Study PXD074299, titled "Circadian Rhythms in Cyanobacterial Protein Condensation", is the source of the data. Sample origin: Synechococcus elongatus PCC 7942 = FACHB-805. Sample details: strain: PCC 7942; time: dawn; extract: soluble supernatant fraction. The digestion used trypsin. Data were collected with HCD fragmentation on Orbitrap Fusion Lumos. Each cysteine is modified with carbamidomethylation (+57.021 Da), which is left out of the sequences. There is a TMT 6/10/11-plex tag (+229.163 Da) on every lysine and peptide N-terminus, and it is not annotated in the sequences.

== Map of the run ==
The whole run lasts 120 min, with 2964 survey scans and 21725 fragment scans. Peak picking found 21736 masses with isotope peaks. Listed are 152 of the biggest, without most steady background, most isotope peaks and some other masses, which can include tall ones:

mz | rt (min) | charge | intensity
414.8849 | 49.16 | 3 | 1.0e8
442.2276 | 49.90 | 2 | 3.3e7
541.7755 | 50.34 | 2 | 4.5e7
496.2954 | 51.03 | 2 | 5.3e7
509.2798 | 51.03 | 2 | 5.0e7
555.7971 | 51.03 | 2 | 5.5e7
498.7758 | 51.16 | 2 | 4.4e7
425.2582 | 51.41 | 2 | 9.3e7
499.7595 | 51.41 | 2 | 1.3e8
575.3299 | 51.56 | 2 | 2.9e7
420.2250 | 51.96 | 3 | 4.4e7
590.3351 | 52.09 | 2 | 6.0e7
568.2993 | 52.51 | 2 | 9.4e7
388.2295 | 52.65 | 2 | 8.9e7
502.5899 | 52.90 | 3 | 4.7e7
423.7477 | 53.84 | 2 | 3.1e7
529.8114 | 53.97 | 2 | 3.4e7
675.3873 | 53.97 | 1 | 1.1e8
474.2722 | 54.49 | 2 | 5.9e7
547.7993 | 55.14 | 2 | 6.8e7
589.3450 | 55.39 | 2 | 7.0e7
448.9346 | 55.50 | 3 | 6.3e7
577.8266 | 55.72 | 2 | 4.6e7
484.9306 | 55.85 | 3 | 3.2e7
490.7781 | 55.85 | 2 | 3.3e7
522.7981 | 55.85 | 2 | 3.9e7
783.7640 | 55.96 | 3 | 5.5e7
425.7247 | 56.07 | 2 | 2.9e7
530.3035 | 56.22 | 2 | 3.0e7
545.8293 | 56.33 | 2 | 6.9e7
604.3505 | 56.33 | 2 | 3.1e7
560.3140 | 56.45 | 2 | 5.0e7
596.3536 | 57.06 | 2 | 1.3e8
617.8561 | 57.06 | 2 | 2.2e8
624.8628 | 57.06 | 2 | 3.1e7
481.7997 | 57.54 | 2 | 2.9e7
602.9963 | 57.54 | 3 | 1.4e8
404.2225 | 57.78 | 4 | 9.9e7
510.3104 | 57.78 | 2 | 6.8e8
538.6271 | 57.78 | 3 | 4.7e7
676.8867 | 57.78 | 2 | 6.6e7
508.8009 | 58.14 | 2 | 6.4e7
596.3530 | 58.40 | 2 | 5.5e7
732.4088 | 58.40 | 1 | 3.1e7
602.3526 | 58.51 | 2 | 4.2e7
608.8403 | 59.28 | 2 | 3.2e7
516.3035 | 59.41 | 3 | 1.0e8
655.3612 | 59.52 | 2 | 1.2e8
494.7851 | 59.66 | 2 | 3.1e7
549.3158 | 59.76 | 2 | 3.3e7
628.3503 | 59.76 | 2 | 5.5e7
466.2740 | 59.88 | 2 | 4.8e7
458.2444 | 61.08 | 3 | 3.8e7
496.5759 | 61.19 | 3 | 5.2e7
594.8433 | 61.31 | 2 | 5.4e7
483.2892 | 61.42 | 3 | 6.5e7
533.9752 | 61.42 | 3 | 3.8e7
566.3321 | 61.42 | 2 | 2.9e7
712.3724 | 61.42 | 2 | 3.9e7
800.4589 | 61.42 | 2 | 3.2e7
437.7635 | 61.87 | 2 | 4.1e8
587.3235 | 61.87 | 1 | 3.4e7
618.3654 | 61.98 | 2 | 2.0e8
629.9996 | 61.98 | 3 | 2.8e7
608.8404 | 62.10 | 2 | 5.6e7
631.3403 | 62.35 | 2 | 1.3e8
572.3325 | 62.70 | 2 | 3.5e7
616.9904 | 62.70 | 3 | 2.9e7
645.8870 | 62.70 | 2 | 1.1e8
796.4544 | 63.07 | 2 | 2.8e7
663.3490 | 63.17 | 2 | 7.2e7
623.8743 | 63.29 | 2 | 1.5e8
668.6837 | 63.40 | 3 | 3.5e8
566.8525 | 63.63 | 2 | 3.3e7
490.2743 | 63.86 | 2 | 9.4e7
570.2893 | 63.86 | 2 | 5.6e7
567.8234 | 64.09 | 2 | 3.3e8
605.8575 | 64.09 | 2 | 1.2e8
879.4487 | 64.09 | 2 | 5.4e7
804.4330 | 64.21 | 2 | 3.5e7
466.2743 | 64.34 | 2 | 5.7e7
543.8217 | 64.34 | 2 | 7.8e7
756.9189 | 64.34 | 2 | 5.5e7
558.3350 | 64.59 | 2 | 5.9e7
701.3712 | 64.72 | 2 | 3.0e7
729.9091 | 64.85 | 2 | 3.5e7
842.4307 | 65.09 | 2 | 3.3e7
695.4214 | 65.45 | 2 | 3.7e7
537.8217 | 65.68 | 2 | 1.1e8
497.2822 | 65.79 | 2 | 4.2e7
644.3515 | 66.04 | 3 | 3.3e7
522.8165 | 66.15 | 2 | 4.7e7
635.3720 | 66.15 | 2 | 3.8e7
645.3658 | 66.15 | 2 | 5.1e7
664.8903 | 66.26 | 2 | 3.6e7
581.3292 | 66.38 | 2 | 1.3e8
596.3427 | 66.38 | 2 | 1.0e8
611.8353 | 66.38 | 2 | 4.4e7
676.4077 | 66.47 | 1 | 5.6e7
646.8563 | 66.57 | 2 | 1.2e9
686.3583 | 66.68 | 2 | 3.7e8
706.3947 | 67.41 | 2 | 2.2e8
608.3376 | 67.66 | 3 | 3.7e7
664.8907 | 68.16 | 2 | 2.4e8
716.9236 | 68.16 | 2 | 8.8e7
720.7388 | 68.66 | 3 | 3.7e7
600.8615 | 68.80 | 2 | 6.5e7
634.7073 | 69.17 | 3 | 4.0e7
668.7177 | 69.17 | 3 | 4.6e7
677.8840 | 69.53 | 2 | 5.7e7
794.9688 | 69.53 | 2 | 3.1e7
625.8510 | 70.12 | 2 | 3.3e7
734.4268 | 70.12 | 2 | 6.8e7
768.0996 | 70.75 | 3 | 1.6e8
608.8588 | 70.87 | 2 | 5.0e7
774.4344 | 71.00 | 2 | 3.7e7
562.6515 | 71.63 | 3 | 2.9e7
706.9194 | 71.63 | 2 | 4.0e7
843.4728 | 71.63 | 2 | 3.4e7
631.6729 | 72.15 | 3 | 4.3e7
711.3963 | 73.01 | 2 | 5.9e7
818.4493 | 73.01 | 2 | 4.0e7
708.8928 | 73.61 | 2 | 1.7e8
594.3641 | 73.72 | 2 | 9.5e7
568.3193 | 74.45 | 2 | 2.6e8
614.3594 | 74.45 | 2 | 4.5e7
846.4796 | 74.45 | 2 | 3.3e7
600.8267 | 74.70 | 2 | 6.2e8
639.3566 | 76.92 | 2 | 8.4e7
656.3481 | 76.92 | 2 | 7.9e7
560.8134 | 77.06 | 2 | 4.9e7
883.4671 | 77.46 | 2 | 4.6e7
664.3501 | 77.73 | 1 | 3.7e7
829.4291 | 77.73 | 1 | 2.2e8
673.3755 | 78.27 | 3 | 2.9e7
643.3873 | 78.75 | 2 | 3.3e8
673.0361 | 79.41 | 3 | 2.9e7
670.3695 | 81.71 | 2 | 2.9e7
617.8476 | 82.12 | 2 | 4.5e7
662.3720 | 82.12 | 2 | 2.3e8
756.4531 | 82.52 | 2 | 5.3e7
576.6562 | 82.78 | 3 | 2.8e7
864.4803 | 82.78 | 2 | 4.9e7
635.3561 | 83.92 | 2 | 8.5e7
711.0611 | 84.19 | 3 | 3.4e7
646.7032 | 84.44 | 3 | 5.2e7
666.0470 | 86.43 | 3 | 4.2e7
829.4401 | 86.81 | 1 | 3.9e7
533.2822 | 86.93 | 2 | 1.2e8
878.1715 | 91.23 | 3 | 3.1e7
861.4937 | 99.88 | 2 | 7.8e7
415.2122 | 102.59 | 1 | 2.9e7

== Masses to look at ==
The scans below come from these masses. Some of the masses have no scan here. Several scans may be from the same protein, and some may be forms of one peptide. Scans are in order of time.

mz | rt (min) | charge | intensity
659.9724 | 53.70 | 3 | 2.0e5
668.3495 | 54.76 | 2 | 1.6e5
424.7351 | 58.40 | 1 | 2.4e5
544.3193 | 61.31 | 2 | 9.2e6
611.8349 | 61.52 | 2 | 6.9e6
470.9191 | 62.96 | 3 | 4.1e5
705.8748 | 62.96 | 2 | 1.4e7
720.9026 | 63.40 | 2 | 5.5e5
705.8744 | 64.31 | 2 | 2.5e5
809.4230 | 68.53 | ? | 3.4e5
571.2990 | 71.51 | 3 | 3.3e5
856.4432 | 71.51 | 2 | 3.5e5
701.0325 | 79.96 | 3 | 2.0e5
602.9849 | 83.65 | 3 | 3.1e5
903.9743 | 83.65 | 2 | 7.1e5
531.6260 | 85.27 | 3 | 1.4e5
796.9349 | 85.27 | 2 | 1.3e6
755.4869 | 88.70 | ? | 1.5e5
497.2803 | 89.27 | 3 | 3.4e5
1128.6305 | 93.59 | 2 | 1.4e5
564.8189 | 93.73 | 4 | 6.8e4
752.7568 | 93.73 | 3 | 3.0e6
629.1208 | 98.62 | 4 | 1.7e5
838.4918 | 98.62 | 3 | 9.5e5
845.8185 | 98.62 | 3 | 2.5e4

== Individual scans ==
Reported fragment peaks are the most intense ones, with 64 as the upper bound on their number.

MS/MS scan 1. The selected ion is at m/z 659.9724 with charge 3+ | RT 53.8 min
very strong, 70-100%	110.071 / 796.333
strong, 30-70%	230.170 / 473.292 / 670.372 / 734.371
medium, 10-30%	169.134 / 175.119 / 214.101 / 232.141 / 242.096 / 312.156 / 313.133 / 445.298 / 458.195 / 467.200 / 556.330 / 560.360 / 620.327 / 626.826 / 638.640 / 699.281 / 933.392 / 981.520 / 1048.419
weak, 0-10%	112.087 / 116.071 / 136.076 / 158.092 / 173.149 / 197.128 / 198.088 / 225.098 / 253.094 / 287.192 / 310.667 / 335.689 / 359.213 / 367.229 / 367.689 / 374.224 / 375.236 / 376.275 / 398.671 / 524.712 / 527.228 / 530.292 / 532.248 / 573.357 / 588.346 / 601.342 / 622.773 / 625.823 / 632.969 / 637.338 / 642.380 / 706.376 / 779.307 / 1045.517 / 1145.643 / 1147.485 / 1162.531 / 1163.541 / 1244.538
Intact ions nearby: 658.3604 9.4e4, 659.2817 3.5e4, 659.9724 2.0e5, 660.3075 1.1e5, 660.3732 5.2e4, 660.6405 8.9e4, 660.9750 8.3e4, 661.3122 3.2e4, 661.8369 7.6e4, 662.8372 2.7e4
Match: not identified

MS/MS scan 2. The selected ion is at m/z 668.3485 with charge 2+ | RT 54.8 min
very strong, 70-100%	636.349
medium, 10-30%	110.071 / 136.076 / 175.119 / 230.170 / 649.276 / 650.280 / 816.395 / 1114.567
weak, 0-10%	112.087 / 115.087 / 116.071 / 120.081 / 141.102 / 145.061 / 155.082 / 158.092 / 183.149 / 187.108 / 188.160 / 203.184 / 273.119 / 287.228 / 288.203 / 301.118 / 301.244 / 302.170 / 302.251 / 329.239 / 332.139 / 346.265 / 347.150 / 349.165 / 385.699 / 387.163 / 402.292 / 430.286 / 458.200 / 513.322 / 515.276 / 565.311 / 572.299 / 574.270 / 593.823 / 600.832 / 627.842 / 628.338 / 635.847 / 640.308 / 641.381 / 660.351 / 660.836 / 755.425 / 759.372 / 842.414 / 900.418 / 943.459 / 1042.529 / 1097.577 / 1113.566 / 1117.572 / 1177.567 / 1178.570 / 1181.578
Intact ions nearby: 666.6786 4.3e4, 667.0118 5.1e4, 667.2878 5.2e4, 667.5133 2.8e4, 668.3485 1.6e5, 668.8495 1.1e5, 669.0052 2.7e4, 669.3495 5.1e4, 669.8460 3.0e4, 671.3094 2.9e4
Match: VTM[+15.9949]QNLNDR, 85%
Source protein: Keratin, type I cytoskeletal 10 (KRT10, P13645, Homo sapiens) (or a close relative), a common contaminant
Peak labels: 175.119 y1; 759.372 y6; 329.239 b1; 430.286 b2; 158.092 y1-NH3; 273.119 y2-NH3; 387.163 y3-NH3; 842.414 y7-CH4SO; 943.459 y8-CH4SO; 513.322 b3-CH4SO; 641.381 b4-CH4SO; 755.425 b5-CH4SO; 1097.577 b8-CH4SO; 301.244 a1; 402.292 a2; 636.349 precursor-CH4SO++; 112.087 imm. R-NH3; 230.170 intact tag; 302.251 a1 M+1

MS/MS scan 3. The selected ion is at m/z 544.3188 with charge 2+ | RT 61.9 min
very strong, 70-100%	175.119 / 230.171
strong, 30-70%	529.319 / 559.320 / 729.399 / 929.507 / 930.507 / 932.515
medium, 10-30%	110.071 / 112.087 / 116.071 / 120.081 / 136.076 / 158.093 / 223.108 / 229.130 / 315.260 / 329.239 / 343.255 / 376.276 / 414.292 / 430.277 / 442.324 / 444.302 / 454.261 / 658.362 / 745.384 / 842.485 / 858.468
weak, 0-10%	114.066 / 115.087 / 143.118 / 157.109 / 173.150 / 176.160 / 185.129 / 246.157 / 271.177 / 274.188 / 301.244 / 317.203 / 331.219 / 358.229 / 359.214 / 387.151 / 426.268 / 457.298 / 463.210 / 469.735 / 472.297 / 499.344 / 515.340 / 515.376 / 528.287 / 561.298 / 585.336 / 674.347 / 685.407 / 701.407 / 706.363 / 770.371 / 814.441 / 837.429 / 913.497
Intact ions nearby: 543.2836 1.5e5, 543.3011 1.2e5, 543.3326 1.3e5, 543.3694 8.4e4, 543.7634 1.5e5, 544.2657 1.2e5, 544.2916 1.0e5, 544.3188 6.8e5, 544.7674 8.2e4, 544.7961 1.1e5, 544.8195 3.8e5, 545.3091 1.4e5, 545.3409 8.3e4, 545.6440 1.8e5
Match: LADEAIAR, 99%
Source protein: Aminopeptidase N (Synpcc7942_1136, Q31P53)
Peak labels: 175.119 y1; 246.157 y2; 430.277 y4; 559.320 y5; 674.347 y6; 745.384 y7; 343.255 b1; 414.292 b2; 529.319 b3; 658.362 b4; 729.399 b5; 842.485 b6; 157.109 y1-H2O; 158.093 y1-NH3; 229.130 y2-NH3; 315.260 a1; 701.407 a5; 387.151 internal ADEA; 112.087 imm. R-NH3; 230.171 intact tag

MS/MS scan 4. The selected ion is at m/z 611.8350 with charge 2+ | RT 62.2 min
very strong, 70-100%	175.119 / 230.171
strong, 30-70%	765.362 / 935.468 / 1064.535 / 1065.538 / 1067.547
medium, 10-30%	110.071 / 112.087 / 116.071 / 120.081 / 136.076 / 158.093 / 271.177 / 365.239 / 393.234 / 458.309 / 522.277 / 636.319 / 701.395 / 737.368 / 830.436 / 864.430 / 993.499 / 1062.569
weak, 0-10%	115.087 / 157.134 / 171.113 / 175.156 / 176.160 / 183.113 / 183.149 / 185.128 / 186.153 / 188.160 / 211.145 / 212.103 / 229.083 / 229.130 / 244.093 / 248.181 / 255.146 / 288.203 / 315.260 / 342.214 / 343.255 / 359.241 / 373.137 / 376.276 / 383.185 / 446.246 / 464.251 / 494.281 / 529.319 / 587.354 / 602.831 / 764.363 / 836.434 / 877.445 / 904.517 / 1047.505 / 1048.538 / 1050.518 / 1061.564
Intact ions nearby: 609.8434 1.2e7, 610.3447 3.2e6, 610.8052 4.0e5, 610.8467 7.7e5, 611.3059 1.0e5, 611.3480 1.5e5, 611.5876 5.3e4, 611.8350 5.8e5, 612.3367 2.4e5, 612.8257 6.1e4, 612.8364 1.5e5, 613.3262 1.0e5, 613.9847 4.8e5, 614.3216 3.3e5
Match: YENEVALR, 99%
Source protein: Keratin, type I cytoskeletal 10 (KRT10, P13645, Homo sapiens) (or a close relative), a common contaminant
Peak labels: 175.119 y1; 288.203 y2; 359.241 y3; 458.309 y4; 587.354 y5; 701.395 y6; 830.436 y7; 393.234 b1; 522.277 b2; 636.319 b3; 765.362 b4; 864.430 b5; 935.468 b6; 158.093 y1-NH3; 271.177 y2-NH3; 342.214 y3-NH3; 365.239 a1; 494.281 a2; 737.368 a4; 836.434 a5; 602.831 precursor-H2O++; 157.134 internal AL-CO; 171.113 internal VA; 185.128 internal AL; 244.093 internal EN; 373.137 internal ENE; 112.087 imm. R-NH3; 136.076 imm. Y; 230.171 intact tag

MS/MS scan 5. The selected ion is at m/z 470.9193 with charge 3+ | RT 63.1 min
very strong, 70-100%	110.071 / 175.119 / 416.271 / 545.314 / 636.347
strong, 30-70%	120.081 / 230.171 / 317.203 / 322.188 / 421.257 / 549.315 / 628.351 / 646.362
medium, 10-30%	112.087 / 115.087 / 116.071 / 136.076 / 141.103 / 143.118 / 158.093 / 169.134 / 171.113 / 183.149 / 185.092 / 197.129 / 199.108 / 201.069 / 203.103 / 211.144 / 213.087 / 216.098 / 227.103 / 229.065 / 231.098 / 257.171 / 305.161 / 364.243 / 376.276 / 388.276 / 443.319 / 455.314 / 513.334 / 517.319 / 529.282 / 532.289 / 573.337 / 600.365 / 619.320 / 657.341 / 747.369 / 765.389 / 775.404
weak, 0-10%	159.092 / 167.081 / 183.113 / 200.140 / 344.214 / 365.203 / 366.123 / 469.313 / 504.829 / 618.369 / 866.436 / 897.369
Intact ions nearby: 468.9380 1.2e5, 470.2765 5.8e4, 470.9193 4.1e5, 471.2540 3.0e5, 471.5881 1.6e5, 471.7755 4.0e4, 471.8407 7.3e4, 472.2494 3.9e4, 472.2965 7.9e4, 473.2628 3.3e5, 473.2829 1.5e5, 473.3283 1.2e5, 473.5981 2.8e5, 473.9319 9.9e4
Match: SVETESQVFR, 99%
Source protein: Aminopeptidase N (Synpcc7942_1136, Q31P53)
Peak labels: 175.119 y1; 322.188 y2; 421.257 y3; 549.315 y4; 636.347 y5; 765.389 y6; 866.436 y7; 317.203 b1; 416.271 b2; 545.314 b3; 646.362 b4; 775.404 b5; 158.093 y1-NH3; 305.161 y2-NH3; 532.289 y4-NH3; 619.320 y5-NH3; 628.351 b4-H2O; 388.276 a2; 517.319 a3; 618.369 a4; 203.103 internal ET-CO; 213.087 internal ET-H2O; 216.098 internal SQ; 231.098 internal ET; 112.087 imm. R-NH3; 120.081 imm. F; 230.171 intact tag

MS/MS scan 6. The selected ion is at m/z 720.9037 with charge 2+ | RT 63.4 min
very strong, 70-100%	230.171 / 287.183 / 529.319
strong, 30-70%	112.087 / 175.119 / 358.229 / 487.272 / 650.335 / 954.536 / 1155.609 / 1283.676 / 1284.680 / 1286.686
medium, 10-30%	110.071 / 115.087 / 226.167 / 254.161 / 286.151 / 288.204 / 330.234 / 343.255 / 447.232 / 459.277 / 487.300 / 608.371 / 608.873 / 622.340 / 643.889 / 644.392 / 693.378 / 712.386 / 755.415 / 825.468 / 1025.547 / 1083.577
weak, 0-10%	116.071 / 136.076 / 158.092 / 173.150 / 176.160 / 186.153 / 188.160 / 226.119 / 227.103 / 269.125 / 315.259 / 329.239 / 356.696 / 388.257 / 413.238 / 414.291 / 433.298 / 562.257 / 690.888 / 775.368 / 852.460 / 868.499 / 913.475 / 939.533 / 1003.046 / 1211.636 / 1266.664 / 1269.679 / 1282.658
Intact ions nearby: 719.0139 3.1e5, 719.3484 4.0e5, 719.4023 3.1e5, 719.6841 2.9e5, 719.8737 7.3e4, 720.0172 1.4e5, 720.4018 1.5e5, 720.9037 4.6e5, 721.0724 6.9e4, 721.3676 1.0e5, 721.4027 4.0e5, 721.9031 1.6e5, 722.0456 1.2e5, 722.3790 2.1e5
Match: QEPQLEALQR, 99%
Source protein: FAD dependent oxidoreductase (Synpcc7942_0044, Q31S93)
Peak labels: 175.119 y1; 487.300 y4; 1083.577 y9; 358.229 b1; 487.272 b2; 712.386 b4; 825.468 b5; 1025.547 b7; 158.092 y1-NH3; 286.151 y2-NH3; 330.234 a1; 459.277 a2; 112.087 imm. R-NH3; 230.171 intact tag

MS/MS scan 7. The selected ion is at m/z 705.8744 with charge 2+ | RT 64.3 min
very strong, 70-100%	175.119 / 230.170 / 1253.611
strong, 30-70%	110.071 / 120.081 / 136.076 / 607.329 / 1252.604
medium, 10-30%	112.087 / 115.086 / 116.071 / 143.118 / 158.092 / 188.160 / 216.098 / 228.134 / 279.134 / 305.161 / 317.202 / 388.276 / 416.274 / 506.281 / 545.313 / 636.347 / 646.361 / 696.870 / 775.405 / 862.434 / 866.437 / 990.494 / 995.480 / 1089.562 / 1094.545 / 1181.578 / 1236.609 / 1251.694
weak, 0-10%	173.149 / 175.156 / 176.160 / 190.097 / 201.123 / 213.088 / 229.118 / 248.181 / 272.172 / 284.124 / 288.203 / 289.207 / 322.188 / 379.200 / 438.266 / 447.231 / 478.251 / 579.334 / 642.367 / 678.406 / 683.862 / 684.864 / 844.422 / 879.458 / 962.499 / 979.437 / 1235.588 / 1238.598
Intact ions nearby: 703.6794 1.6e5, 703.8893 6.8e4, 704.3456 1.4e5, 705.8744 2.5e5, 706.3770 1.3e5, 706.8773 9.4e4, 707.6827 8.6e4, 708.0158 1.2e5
Same neutral mass as scan 5, in a different charge state. Shared peaks include scan 5's b2, b3, b4, b5, y1, y2, y5 and y7.
Match: SVETESQVFR, 99%
Source protein: Aminopeptidase N (Synpcc7942_1136, Q31P53)
Peak labels: 175.119 y1; 322.188 y2; 636.347 y5; 866.437 y7; 995.480 y8; 1094.545 y9; 317.202 b1; 416.274 b2; 545.313 b3; 646.361 b4; 775.405 b5; 862.434 b6; 990.494 b7; 1089.562 b8; 158.092 y1-NH3; 305.161 y2-NH3; 844.422 b6-H2O; 289.207 a1; 388.276 a2; 962.499 a7; 696.870 precursor-H2O++; 201.123 internal VE-CO; 216.098 internal SQ; 228.134 internal QV; 229.118 internal VE; 112.087 imm. R-NH3; 120.081 imm. F; 230.170 intact tag

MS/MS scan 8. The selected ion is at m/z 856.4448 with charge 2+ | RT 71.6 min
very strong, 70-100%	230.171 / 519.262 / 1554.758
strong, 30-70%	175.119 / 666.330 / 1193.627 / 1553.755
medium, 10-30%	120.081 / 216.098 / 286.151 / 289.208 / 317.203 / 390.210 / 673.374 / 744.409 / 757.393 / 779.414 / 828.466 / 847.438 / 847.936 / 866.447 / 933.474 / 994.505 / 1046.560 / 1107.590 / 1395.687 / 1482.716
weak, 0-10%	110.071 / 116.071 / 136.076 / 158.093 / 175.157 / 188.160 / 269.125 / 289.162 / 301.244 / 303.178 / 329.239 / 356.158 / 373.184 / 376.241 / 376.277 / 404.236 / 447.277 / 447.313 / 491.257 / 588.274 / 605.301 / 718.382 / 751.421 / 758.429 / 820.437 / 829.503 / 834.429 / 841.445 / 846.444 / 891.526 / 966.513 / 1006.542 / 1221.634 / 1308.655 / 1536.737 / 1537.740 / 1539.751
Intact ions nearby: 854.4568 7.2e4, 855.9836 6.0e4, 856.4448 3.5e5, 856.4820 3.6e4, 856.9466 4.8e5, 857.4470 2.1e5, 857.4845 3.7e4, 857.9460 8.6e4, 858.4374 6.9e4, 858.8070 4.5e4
Match: SSDFLSQLNTSQR, 99%
Source protein: ATP-dependent DNA helicase (Synpcc7942_2168, Q31L71)
Peak labels: 175.119 y1; 303.178 y2; 390.210 y3; 491.257 y4; 605.301 y5; 718.382 y6; 846.444 y7; 933.474 y8; 1046.560 y9; 1193.627 y10; 1308.655 y11; 1395.687 y12; 317.203 b1; 404.236 b2; 519.262 b3; 666.330 b4; 779.414 b5; 866.447 b6; 994.505 b7; 1107.590 b8; 1221.634 b9; 158.093 y1-NH3; 286.151 y2-NH3; 373.184 y3-NH3; 588.274 y5-NH3; 289.208 a1; 376.241 a2; 751.421 a5; 966.513 a7; 847.438 precursor-H2O++; 847.936 precursor-NH3++; 216.098 internal SQ; 120.081 imm. F; 230.171 intact tag

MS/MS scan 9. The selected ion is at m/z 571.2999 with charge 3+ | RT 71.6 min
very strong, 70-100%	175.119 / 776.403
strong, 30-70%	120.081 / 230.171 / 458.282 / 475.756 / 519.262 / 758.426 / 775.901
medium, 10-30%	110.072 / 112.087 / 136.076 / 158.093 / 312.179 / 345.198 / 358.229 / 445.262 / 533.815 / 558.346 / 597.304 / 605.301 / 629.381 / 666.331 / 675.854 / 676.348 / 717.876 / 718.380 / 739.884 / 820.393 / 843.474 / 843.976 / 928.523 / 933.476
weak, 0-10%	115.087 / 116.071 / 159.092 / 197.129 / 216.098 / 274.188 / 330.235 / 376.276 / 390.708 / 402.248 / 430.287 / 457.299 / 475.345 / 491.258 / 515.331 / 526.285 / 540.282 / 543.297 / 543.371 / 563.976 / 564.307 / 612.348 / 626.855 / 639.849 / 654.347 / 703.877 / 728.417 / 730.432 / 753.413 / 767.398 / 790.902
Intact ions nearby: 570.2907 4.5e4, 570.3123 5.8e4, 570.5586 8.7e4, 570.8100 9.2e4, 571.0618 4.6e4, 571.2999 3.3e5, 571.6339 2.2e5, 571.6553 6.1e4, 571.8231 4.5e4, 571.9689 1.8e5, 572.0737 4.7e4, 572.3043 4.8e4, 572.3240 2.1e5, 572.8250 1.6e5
The same neutral mass as scan 8, in a different charge state and at about the same time. The peaks in common include that scan's b3, b4, y1, y4, y5, y6 and y8.
Match: SSDFLSQLNTSQR, 99%
Source protein: ATP-dependent DNA helicase (Synpcc7942_2168, Q31L71)
Peak labels: 175.119 y1; 491.258 y4; 605.301 y5; 718.380 y6; 933.476 y8; 519.262 b3; 666.331 b4; 158.093 y1-NH3; 112.087 imm. R-NH3; 120.081 imm. F; 230.171 intact tag

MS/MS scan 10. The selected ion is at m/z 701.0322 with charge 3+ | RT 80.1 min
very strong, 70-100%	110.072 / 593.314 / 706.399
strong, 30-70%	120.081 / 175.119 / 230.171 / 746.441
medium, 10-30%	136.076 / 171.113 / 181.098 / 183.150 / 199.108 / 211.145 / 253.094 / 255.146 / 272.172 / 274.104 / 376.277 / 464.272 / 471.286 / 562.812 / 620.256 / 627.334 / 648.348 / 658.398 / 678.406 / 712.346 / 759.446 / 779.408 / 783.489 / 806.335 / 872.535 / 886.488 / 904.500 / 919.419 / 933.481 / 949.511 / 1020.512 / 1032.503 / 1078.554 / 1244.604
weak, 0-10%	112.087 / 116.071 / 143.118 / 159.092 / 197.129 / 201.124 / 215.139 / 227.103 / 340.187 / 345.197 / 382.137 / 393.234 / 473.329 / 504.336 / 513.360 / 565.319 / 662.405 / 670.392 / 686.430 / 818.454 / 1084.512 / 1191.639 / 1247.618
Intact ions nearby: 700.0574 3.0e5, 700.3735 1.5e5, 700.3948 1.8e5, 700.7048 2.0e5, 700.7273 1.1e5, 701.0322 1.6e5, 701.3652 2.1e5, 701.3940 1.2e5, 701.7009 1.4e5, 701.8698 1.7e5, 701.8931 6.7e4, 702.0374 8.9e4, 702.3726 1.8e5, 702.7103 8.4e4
Match: YAEIPTISDAVYM[+15.9949]QVR, 99%
Source protein: Tic20 family protein (Synpcc7942_0192, Q31RU5)
Peak labels: 175.119 y1; 712.346 y5; 1084.512 y9; 393.234 b1; 464.272 b2; 593.314 b3; 706.399 b4; 904.500 b6; 648.348 y5-CH4SO; 818.454 y7-CH4SO; 933.481 y8-CH4SO; 1020.512 y9-CH4SO; 886.488 b6-H2O; 565.319 a3; 678.406 a4; 274.104 internal SDA; 340.187 internal EIP; 112.087 imm. R-NH3; 136.076 imm. Y; 230.171 intact tag

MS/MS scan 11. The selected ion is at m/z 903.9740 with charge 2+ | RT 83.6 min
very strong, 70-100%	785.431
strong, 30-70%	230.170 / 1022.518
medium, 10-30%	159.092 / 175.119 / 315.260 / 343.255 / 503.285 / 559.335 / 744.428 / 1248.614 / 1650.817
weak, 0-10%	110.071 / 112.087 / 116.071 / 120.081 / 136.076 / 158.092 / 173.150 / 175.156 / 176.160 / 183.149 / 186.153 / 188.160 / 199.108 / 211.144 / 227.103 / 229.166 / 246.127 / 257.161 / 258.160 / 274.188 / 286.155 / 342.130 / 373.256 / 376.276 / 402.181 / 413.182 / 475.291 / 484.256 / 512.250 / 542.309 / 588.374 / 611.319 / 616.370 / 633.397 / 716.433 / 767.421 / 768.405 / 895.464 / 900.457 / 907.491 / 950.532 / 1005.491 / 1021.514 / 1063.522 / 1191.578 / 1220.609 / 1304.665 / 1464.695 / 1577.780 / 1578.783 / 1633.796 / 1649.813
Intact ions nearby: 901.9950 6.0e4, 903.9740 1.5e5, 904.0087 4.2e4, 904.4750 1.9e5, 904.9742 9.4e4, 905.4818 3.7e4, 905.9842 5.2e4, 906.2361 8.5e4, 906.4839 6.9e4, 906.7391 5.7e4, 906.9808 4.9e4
Match: LCLQYDPEWVVR, 99%
Source protein: Phycobilisome maturation protein (cpcF, Q44116)
Peak labels: 175.119 y1; 274.188 y2; 373.256 y3; 559.335 y4; 785.431 y6; 900.457 y7; 1063.522 y8; 1191.578 y9; 1304.665 y10; 1464.695 y11; 343.255 b1; 503.285 b2; 616.370 b3; 744.428 b4; 907.491 b5; 1022.518 b6; 1248.614 b8; 158.092 y1-NH3; 257.161 y2-NH3; 542.309 y4-NH3; 767.421 y6-H2O; 768.405 y6-NH3; 1005.491 b6-NH3; 315.260 a1; 475.291 a2; 588.374 a3; 716.433 a4; 1220.609 a8; 895.464 precursor-NH3++; 199.108 internal PE-CO; 227.103 internal PE; 258.160 internal WV-CO; 286.155 internal WV; 342.130 internal DPE; 402.181 internal CLQ; 413.182 internal PEW; 512.250 internal PEWV; 611.319 internal PEWVV; 112.087 imm. R-NH3; 136.076 imm. Y; 159.092 imm. W; 230.170 intact tag

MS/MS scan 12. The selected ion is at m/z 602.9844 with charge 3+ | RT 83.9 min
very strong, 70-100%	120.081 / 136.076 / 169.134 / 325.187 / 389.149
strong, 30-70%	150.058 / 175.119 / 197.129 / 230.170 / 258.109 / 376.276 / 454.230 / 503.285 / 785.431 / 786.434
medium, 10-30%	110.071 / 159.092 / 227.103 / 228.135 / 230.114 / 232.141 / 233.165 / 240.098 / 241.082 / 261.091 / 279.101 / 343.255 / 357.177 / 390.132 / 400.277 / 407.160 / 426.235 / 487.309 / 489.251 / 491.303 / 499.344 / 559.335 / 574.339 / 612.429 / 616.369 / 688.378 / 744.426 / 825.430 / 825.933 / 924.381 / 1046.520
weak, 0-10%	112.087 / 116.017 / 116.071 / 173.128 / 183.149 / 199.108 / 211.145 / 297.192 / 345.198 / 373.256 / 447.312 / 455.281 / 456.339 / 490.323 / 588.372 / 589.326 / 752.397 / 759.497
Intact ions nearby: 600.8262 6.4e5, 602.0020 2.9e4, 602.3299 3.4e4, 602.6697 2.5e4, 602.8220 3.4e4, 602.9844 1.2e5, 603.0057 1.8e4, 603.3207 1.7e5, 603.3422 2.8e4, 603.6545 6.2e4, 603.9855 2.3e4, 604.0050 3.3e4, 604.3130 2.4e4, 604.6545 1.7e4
Same neutral mass as scan 11, at another charge and at about the same time. Shared peaks include that scan's b1, b2, b3, b4, y1, y3, y4 and y6.
Match: LCLQYDPEWVVR, 99%
Source protein: Phycobilisome maturation protein (cpcF, Q44116)
Peak labels: 175.119 y1; 373.256 y3; 559.335 y4; 688.378 y5; 785.431 y6; 343.255 b1; 503.285 b2; 616.369 b3; 744.426 b4; 588.372 a3; 407.160 internal QYD; 112.087 imm. R-NH3; 136.076 imm. Y; 159.092 imm. W; 230.170 intact tag

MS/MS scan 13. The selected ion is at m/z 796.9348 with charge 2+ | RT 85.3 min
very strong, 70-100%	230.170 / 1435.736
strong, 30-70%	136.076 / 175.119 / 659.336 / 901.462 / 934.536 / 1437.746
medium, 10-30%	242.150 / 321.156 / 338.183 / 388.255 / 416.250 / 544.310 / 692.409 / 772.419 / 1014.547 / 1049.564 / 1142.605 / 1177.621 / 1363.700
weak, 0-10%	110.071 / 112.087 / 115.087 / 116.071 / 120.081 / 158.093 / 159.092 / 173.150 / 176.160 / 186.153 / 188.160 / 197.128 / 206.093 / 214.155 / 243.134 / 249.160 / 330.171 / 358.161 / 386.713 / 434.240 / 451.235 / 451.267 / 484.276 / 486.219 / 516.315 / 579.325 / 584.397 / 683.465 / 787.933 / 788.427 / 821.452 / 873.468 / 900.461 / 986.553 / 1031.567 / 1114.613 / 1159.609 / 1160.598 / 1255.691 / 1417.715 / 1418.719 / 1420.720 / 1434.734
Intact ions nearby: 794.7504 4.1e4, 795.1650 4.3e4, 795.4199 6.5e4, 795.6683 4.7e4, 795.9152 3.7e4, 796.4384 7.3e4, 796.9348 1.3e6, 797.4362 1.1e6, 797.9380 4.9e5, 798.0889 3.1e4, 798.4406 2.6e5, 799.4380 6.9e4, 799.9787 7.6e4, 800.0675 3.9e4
Match: WQDLELQLYR, 99%
Source protein: Uncharacterized protein (Synpcc7942_0955, Q31PN4)
Peak labels: 175.119 y1; 338.183 y2; 451.267 y3; 579.325 y4; 692.409 y5; 821.452 y6; 934.536 y7; 1049.564 y8; 1177.621 y9; 416.250 b1; 544.310 b2; 659.336 b3; 772.419 b4; 901.462 b5; 1014.547 b6; 1142.605 b7; 1255.691 b8; 158.093 y1-NH3; 321.156 y2-NH3; 434.240 y3-NH3; 1159.609 y9-H2O; 1160.598 y9-NH3; 388.255 a1; 516.315 a2; 873.468 a5; 986.553 a6; 1114.613 a7; 787.933 precursor-H2O++; 788.427 precursor-NH3++; 214.155 internal LQ-CO; 242.150 internal LQ; 243.134 internal LE; 358.161 internal DLE; 484.276 internal LELQ; 486.219 internal QDLE; 112.087 imm. R-NH3; 136.076 imm. Y; 159.092 imm. W; 230.170 intact tag

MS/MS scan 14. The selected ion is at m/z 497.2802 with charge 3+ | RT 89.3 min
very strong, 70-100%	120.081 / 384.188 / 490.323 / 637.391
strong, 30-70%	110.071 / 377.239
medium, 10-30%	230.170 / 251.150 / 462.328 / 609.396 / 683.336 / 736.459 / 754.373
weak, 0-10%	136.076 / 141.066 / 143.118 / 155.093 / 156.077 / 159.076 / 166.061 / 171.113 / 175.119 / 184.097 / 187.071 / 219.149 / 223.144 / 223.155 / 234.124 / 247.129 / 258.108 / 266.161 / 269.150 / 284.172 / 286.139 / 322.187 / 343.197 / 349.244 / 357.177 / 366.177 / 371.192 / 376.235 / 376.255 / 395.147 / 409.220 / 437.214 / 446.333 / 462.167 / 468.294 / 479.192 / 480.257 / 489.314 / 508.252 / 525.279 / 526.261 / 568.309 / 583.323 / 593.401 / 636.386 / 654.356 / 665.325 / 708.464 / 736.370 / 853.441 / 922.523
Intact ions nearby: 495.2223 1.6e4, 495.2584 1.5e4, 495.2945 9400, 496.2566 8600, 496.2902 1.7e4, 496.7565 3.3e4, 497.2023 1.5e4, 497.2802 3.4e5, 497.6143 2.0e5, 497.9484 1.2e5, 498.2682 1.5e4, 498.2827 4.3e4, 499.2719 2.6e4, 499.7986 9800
Match: none found

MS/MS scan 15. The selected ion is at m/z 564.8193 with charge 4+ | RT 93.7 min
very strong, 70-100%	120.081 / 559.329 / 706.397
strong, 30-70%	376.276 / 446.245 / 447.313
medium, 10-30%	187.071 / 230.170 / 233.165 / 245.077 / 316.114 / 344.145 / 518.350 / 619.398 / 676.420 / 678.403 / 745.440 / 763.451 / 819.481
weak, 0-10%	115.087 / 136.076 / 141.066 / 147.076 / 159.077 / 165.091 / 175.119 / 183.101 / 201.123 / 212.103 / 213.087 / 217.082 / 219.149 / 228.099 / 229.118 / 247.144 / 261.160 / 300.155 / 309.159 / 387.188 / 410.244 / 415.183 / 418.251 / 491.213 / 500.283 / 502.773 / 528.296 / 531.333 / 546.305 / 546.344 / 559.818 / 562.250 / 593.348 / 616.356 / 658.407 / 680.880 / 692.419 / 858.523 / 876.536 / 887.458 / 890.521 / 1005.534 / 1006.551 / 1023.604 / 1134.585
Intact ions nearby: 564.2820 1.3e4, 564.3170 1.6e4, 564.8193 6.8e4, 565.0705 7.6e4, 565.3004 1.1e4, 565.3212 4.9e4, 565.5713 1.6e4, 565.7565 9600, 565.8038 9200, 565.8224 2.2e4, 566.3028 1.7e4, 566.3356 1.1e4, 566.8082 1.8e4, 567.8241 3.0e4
Match: SELFIADEVFLSGTAAK, 99%
Source protein: Branched-chain-amino-acid aminotransferase (ilvE, Q31PG0)
Peak labels: 376.276 y1; 447.313 y2; 518.350 y3; 619.398 y4; 676.420 y5; 763.451 y6; 876.536 y7; 1023.604 y8; 446.245 b2; 559.329 b3; 706.397 b4; 819.481 b5; 890.521 b6; 1134.585 b8; 658.407 y5-H2O; 745.440 y6-H2O; 858.523 y7-H2O; 418.251 a2; 531.333 a3; 678.403 a4; 141.066 internal GT-H2O; 159.077 internal GT; 187.071 internal AD; 201.123 internal LS; 217.082 internal DE-CO; 219.149 internal VF-CO; 229.118 internal EV; 233.165 internal LF-CO; 245.077 internal DE; 247.144 internal VF; 261.160 internal LF; 300.155 internal IAD; 316.114 internal ADE; 344.145 internal DEV; 415.183 internal ADEV; 491.213 internal DEVF; 120.081 imm. F; 230.170 intact tag

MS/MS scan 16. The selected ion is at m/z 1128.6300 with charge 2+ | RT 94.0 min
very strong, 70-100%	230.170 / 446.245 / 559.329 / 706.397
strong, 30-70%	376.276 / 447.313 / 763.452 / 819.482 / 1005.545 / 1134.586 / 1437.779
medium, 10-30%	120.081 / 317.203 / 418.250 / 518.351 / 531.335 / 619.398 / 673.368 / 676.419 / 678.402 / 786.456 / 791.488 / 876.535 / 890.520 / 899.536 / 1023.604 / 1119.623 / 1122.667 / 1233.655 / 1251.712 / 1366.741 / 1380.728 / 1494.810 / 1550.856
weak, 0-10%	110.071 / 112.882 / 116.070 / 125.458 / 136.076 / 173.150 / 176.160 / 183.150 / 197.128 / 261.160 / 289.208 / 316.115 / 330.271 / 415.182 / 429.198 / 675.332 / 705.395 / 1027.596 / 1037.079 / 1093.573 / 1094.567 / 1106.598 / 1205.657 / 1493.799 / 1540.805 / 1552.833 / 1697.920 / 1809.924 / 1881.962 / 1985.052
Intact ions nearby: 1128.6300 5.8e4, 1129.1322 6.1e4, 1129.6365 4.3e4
The same neutral mass as scan 15, in a different charge state and at about the same time. Recurring here: scan 15's y1, y2, y3, y4, y5, y6, y7 and y8.
Match: SELFIADEVFLSGTAAK, 99%
Source protein: Branched-chain-amino-acid aminotransferase (ilvE, Q31PG0)
Peak labels: 376.276 y1; 447.313 y2; 518.351 y3; 619.398 y4; 676.419 y5; 763.452 y6; 876.535 y7; 1023.604 y8; 1122.667 y9; 1251.712 y10; 1366.741 y11; 1437.779 y12; 1550.856 y13; 1697.920 y14; 317.203 b1; 446.245 b2; 559.329 b3; 706.397 b4; 819.482 b5; 890.520 b6; 1005.545 b7; 1134.586 b8; 1233.655 b9; 1380.728 b10; 1493.799 b11; 289.208 a1; 418.250 a2; 531.335 a3; 678.402 a4; 791.488 a5; 1106.598 a8; 1205.657 a9; 1119.623 precursor-H2O++; 261.160 internal LF; 316.115 internal ADE; 415.182 internal ADEV; 429.198 internal IADE; 120.081 imm. F; 230.170 intact tag; 1494.810 b11 M+1

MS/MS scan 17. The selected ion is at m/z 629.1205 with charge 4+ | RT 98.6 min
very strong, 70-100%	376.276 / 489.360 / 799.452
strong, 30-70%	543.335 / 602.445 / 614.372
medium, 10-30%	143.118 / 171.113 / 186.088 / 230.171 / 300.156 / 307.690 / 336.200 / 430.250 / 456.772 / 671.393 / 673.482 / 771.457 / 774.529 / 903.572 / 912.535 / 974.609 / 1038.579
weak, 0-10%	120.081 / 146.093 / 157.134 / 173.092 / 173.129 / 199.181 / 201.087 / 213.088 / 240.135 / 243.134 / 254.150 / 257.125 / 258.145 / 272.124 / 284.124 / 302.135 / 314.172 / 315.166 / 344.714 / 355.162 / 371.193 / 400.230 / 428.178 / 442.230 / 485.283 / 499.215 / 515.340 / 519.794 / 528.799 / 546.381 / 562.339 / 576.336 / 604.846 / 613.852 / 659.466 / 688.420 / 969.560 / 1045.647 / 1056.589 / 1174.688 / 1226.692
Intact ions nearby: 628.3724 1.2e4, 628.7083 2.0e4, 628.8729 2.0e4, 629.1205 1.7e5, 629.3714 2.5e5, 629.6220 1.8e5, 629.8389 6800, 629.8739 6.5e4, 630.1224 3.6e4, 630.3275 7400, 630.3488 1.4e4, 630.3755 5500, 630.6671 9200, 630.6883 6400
Match: AEIAGQLGSIGLEAAETALIK, 99%
Source protein: Aminopeptidase N (Synpcc7942_1136, Q31P53)
Peak labels: 376.276 y1; 489.360 y2; 602.445 y3; 673.482 y4; 774.529 y5; 903.572 y6; 974.609 y7; 1045.647 y8; 1174.688 y9; 430.250 b2; 543.335 b3; 614.372 b4; 671.393 b5; 799.452 b6; 912.535 b7; 969.560 b8; 1056.589 b9; 1226.692 b11; 1038.579 b9-H2O; 515.340 a3; 771.457 a6; 143.118 internal LG-CO; 171.113 internal LG; 173.092 internal TA; 186.088 internal GQ; 201.087 internal EA; 240.135 internal LGS-H2O; 243.134 internal EI; 257.125 internal AGQ; 258.145 internal LGS; 272.124 internal EAA; 284.124 internal AET-H2O; 300.156 internal GLE; 302.135 internal AET; 314.172 internal EIA; 315.166 internal GSIG; 371.193 internal EIAG; 230.171 intact tag

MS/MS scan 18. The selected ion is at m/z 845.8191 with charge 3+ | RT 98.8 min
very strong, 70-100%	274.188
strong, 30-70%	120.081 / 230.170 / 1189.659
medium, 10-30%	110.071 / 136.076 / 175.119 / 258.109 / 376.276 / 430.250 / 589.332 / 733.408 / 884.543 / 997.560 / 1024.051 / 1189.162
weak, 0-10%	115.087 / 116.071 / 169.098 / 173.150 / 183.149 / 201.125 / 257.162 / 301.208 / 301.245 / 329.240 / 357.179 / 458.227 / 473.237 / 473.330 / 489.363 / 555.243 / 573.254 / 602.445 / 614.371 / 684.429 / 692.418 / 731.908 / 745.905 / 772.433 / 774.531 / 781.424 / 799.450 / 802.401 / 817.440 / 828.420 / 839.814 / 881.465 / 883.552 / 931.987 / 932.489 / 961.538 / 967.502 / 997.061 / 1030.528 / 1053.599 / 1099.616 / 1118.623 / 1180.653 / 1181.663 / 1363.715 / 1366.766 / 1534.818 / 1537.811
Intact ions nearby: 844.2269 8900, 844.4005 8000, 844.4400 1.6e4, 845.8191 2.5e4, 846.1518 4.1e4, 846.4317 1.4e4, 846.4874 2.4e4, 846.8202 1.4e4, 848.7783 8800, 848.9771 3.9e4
Relative to scan 17, this peptide measures about 21.98 Da heavier. Recurring here: that scan's b2, b4, b6, y1, y2, y3 and y5.
Match: AEIAGQLGSIGLEAAETALIK, carrying a sodium ion in place of a proton (+21.982 Da) at an undetermined site, 90%
Source protein: Aminopeptidase N (Synpcc7942_1136, Q31P53)
Peak labels: 376.276 y1; 489.363 y2; 602.445 y3; 774.531 y5; 1366.766 y11; 961.538 y17++; 997.061 y18++; 1053.599 y19++; 301.208 b1; 430.250 b2; 614.371 b4; 799.450 b6; 839.814 precursor-H2O+++; 230.170 intact tag; 997.560 y18++ M+1

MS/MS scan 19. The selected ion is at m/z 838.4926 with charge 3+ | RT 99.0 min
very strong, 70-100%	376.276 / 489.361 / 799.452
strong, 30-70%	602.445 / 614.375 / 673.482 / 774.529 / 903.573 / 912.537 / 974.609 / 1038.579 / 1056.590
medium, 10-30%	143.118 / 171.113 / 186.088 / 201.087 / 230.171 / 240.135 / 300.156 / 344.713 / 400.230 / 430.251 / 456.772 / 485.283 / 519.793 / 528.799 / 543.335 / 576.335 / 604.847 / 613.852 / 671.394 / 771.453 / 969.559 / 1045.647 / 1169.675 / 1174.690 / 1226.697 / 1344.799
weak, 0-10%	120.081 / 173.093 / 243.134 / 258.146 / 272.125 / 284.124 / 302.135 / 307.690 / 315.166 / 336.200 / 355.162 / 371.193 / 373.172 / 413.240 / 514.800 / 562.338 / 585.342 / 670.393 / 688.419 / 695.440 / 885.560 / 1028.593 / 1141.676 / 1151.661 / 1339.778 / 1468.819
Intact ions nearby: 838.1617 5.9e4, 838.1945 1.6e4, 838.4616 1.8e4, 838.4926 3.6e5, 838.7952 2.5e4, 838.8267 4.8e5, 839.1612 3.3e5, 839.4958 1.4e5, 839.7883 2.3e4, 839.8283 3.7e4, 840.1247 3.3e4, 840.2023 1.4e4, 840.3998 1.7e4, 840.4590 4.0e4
Same neutral mass as scan 17, in a different charge state and at about the same time. Recurring here: that scan's y2, y3, y4, y5, y6, y7, y8 and y9.
Match: AEIAGQLGSIGLEAAETALIK, 99%
Source protein: Aminopeptidase N (Synpcc7942_1136, Q31P53)
Peak labels: 376.276 y1; 489.361 y2; 602.445 y3; 673.482 y4; 774.529 y5; 903.573 y6; 974.609 y7; 1045.647 y8; 1174.690 y9; 1344.799 y11; 430.251 b2; 543.335 b3; 614.375 b4; 671.394 b5; 799.452 b6; 912.537 b7; 969.559 b8; 1056.590 b9; 1169.675 b10; 1226.697 b11; 1339.778 b12; 1468.819 b13; 885.560 y6-H2O; 1038.579 b9-H2O; 1151.661 b10-H2O; 771.453 a6; 1028.593 a9; 1141.676 a10; 143.118 internal LG-CO; 171.113 internal LG; 173.093 internal TA; 186.088 internal GQ; 201.087 internal EA; 240.135 internal LGS-H2O; 243.134 internal EI; 258.146 internal LGS; 272.125 internal EAA; 284.124 internal AET-H2O; 300.156 internal GLE; 302.135 internal AET; 315.166 internal GSIG; 371.193 internal EIAG; 373.172 internal AAET; 413.240 internal IGLE; 230.171 intact tag

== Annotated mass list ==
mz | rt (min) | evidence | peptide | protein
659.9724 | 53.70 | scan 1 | no label | -
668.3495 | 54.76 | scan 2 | VTM[+15.9949]QNLNDR | KRT10 of Homo sapiens (or a close relative), a contaminant
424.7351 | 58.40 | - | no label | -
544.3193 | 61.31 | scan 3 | LADEAIAR | Aminopeptidase N (Q31P53)
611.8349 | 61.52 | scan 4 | YENEVALR | KRT10 of Homo sapiens (or a close relative), a contaminant
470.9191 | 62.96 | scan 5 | SVETESQVFR | Aminopeptidase N (Q31P53)
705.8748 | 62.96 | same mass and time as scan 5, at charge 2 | SVETESQVFR | Aminopeptidase N (Q31P53)
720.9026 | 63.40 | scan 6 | QEPQLEALQR | FAD dependent oxidoreductase (Q31S93)
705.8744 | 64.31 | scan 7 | SVETESQVFR | Aminopeptidase N (Q31P53)
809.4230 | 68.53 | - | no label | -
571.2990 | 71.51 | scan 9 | SSDFLSQLNTSQR | ATP-dependent DNA helicase (Q31L71)
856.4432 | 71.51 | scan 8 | SSDFLSQLNTSQR | ATP-dependent DNA helicase (Q31L71)
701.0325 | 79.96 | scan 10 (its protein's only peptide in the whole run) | YAEIPTISDAVYM[+15.9949]QVR | Tic20 family protein (Q31RU5) (rests on one peptide)
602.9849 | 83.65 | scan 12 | LCLQYDPEWVVR | cpcF
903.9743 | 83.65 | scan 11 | LCLQYDPEWVVR | cpcF
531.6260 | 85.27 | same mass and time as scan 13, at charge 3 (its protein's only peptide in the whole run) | WQDLELQLYR | Uncharacterized protein (Q31PN4) (rests on one peptide)
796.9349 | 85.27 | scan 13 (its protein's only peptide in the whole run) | WQDLELQLYR | Uncharacterized protein (Q31PN4) (rests on one peptide)
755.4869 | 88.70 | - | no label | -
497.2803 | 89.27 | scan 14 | no label | -
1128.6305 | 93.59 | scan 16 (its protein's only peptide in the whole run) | SELFIADEVFLSGTAAK | ilvE (rests on one peptide)
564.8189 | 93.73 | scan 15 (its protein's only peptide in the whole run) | SELFIADEVFLSGTAAK | ilvE (rests on one peptide)
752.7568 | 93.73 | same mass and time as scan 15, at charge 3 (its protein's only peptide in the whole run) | SELFIADEVFLSGTAAK | ilvE (rests on one peptide)
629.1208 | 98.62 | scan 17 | AEIAGQLGSIGLEAAETALIK | Aminopeptidase N (Q31P53)
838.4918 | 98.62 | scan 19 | AEIAGQLGSIGLEAAETALIK | Aminopeptidase N (Q31P53)
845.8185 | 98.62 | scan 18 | AEIAGQLGSIGLEAAETALIK and a sodium ion in place of a proton (+21.982 Da), position not fixed by the fragments | Aminopeptidase N (Q31P53)

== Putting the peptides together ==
- Scans 2 and 4: 2 peptides of Keratin, type I cytoskeletal 10 (KRT10, P13645, Homo sapiens), a common contaminant. These scans cover residues 148-156 and 238-245 of its 584 residues.
- Scans 3, 5, 7, 17, 18 and 19: 3 peptides of Aminopeptidase N (Synpcc7942_1136, Q31P53). These scans cover residues 511-520, 608-628 and 819-826 of its 865 residues.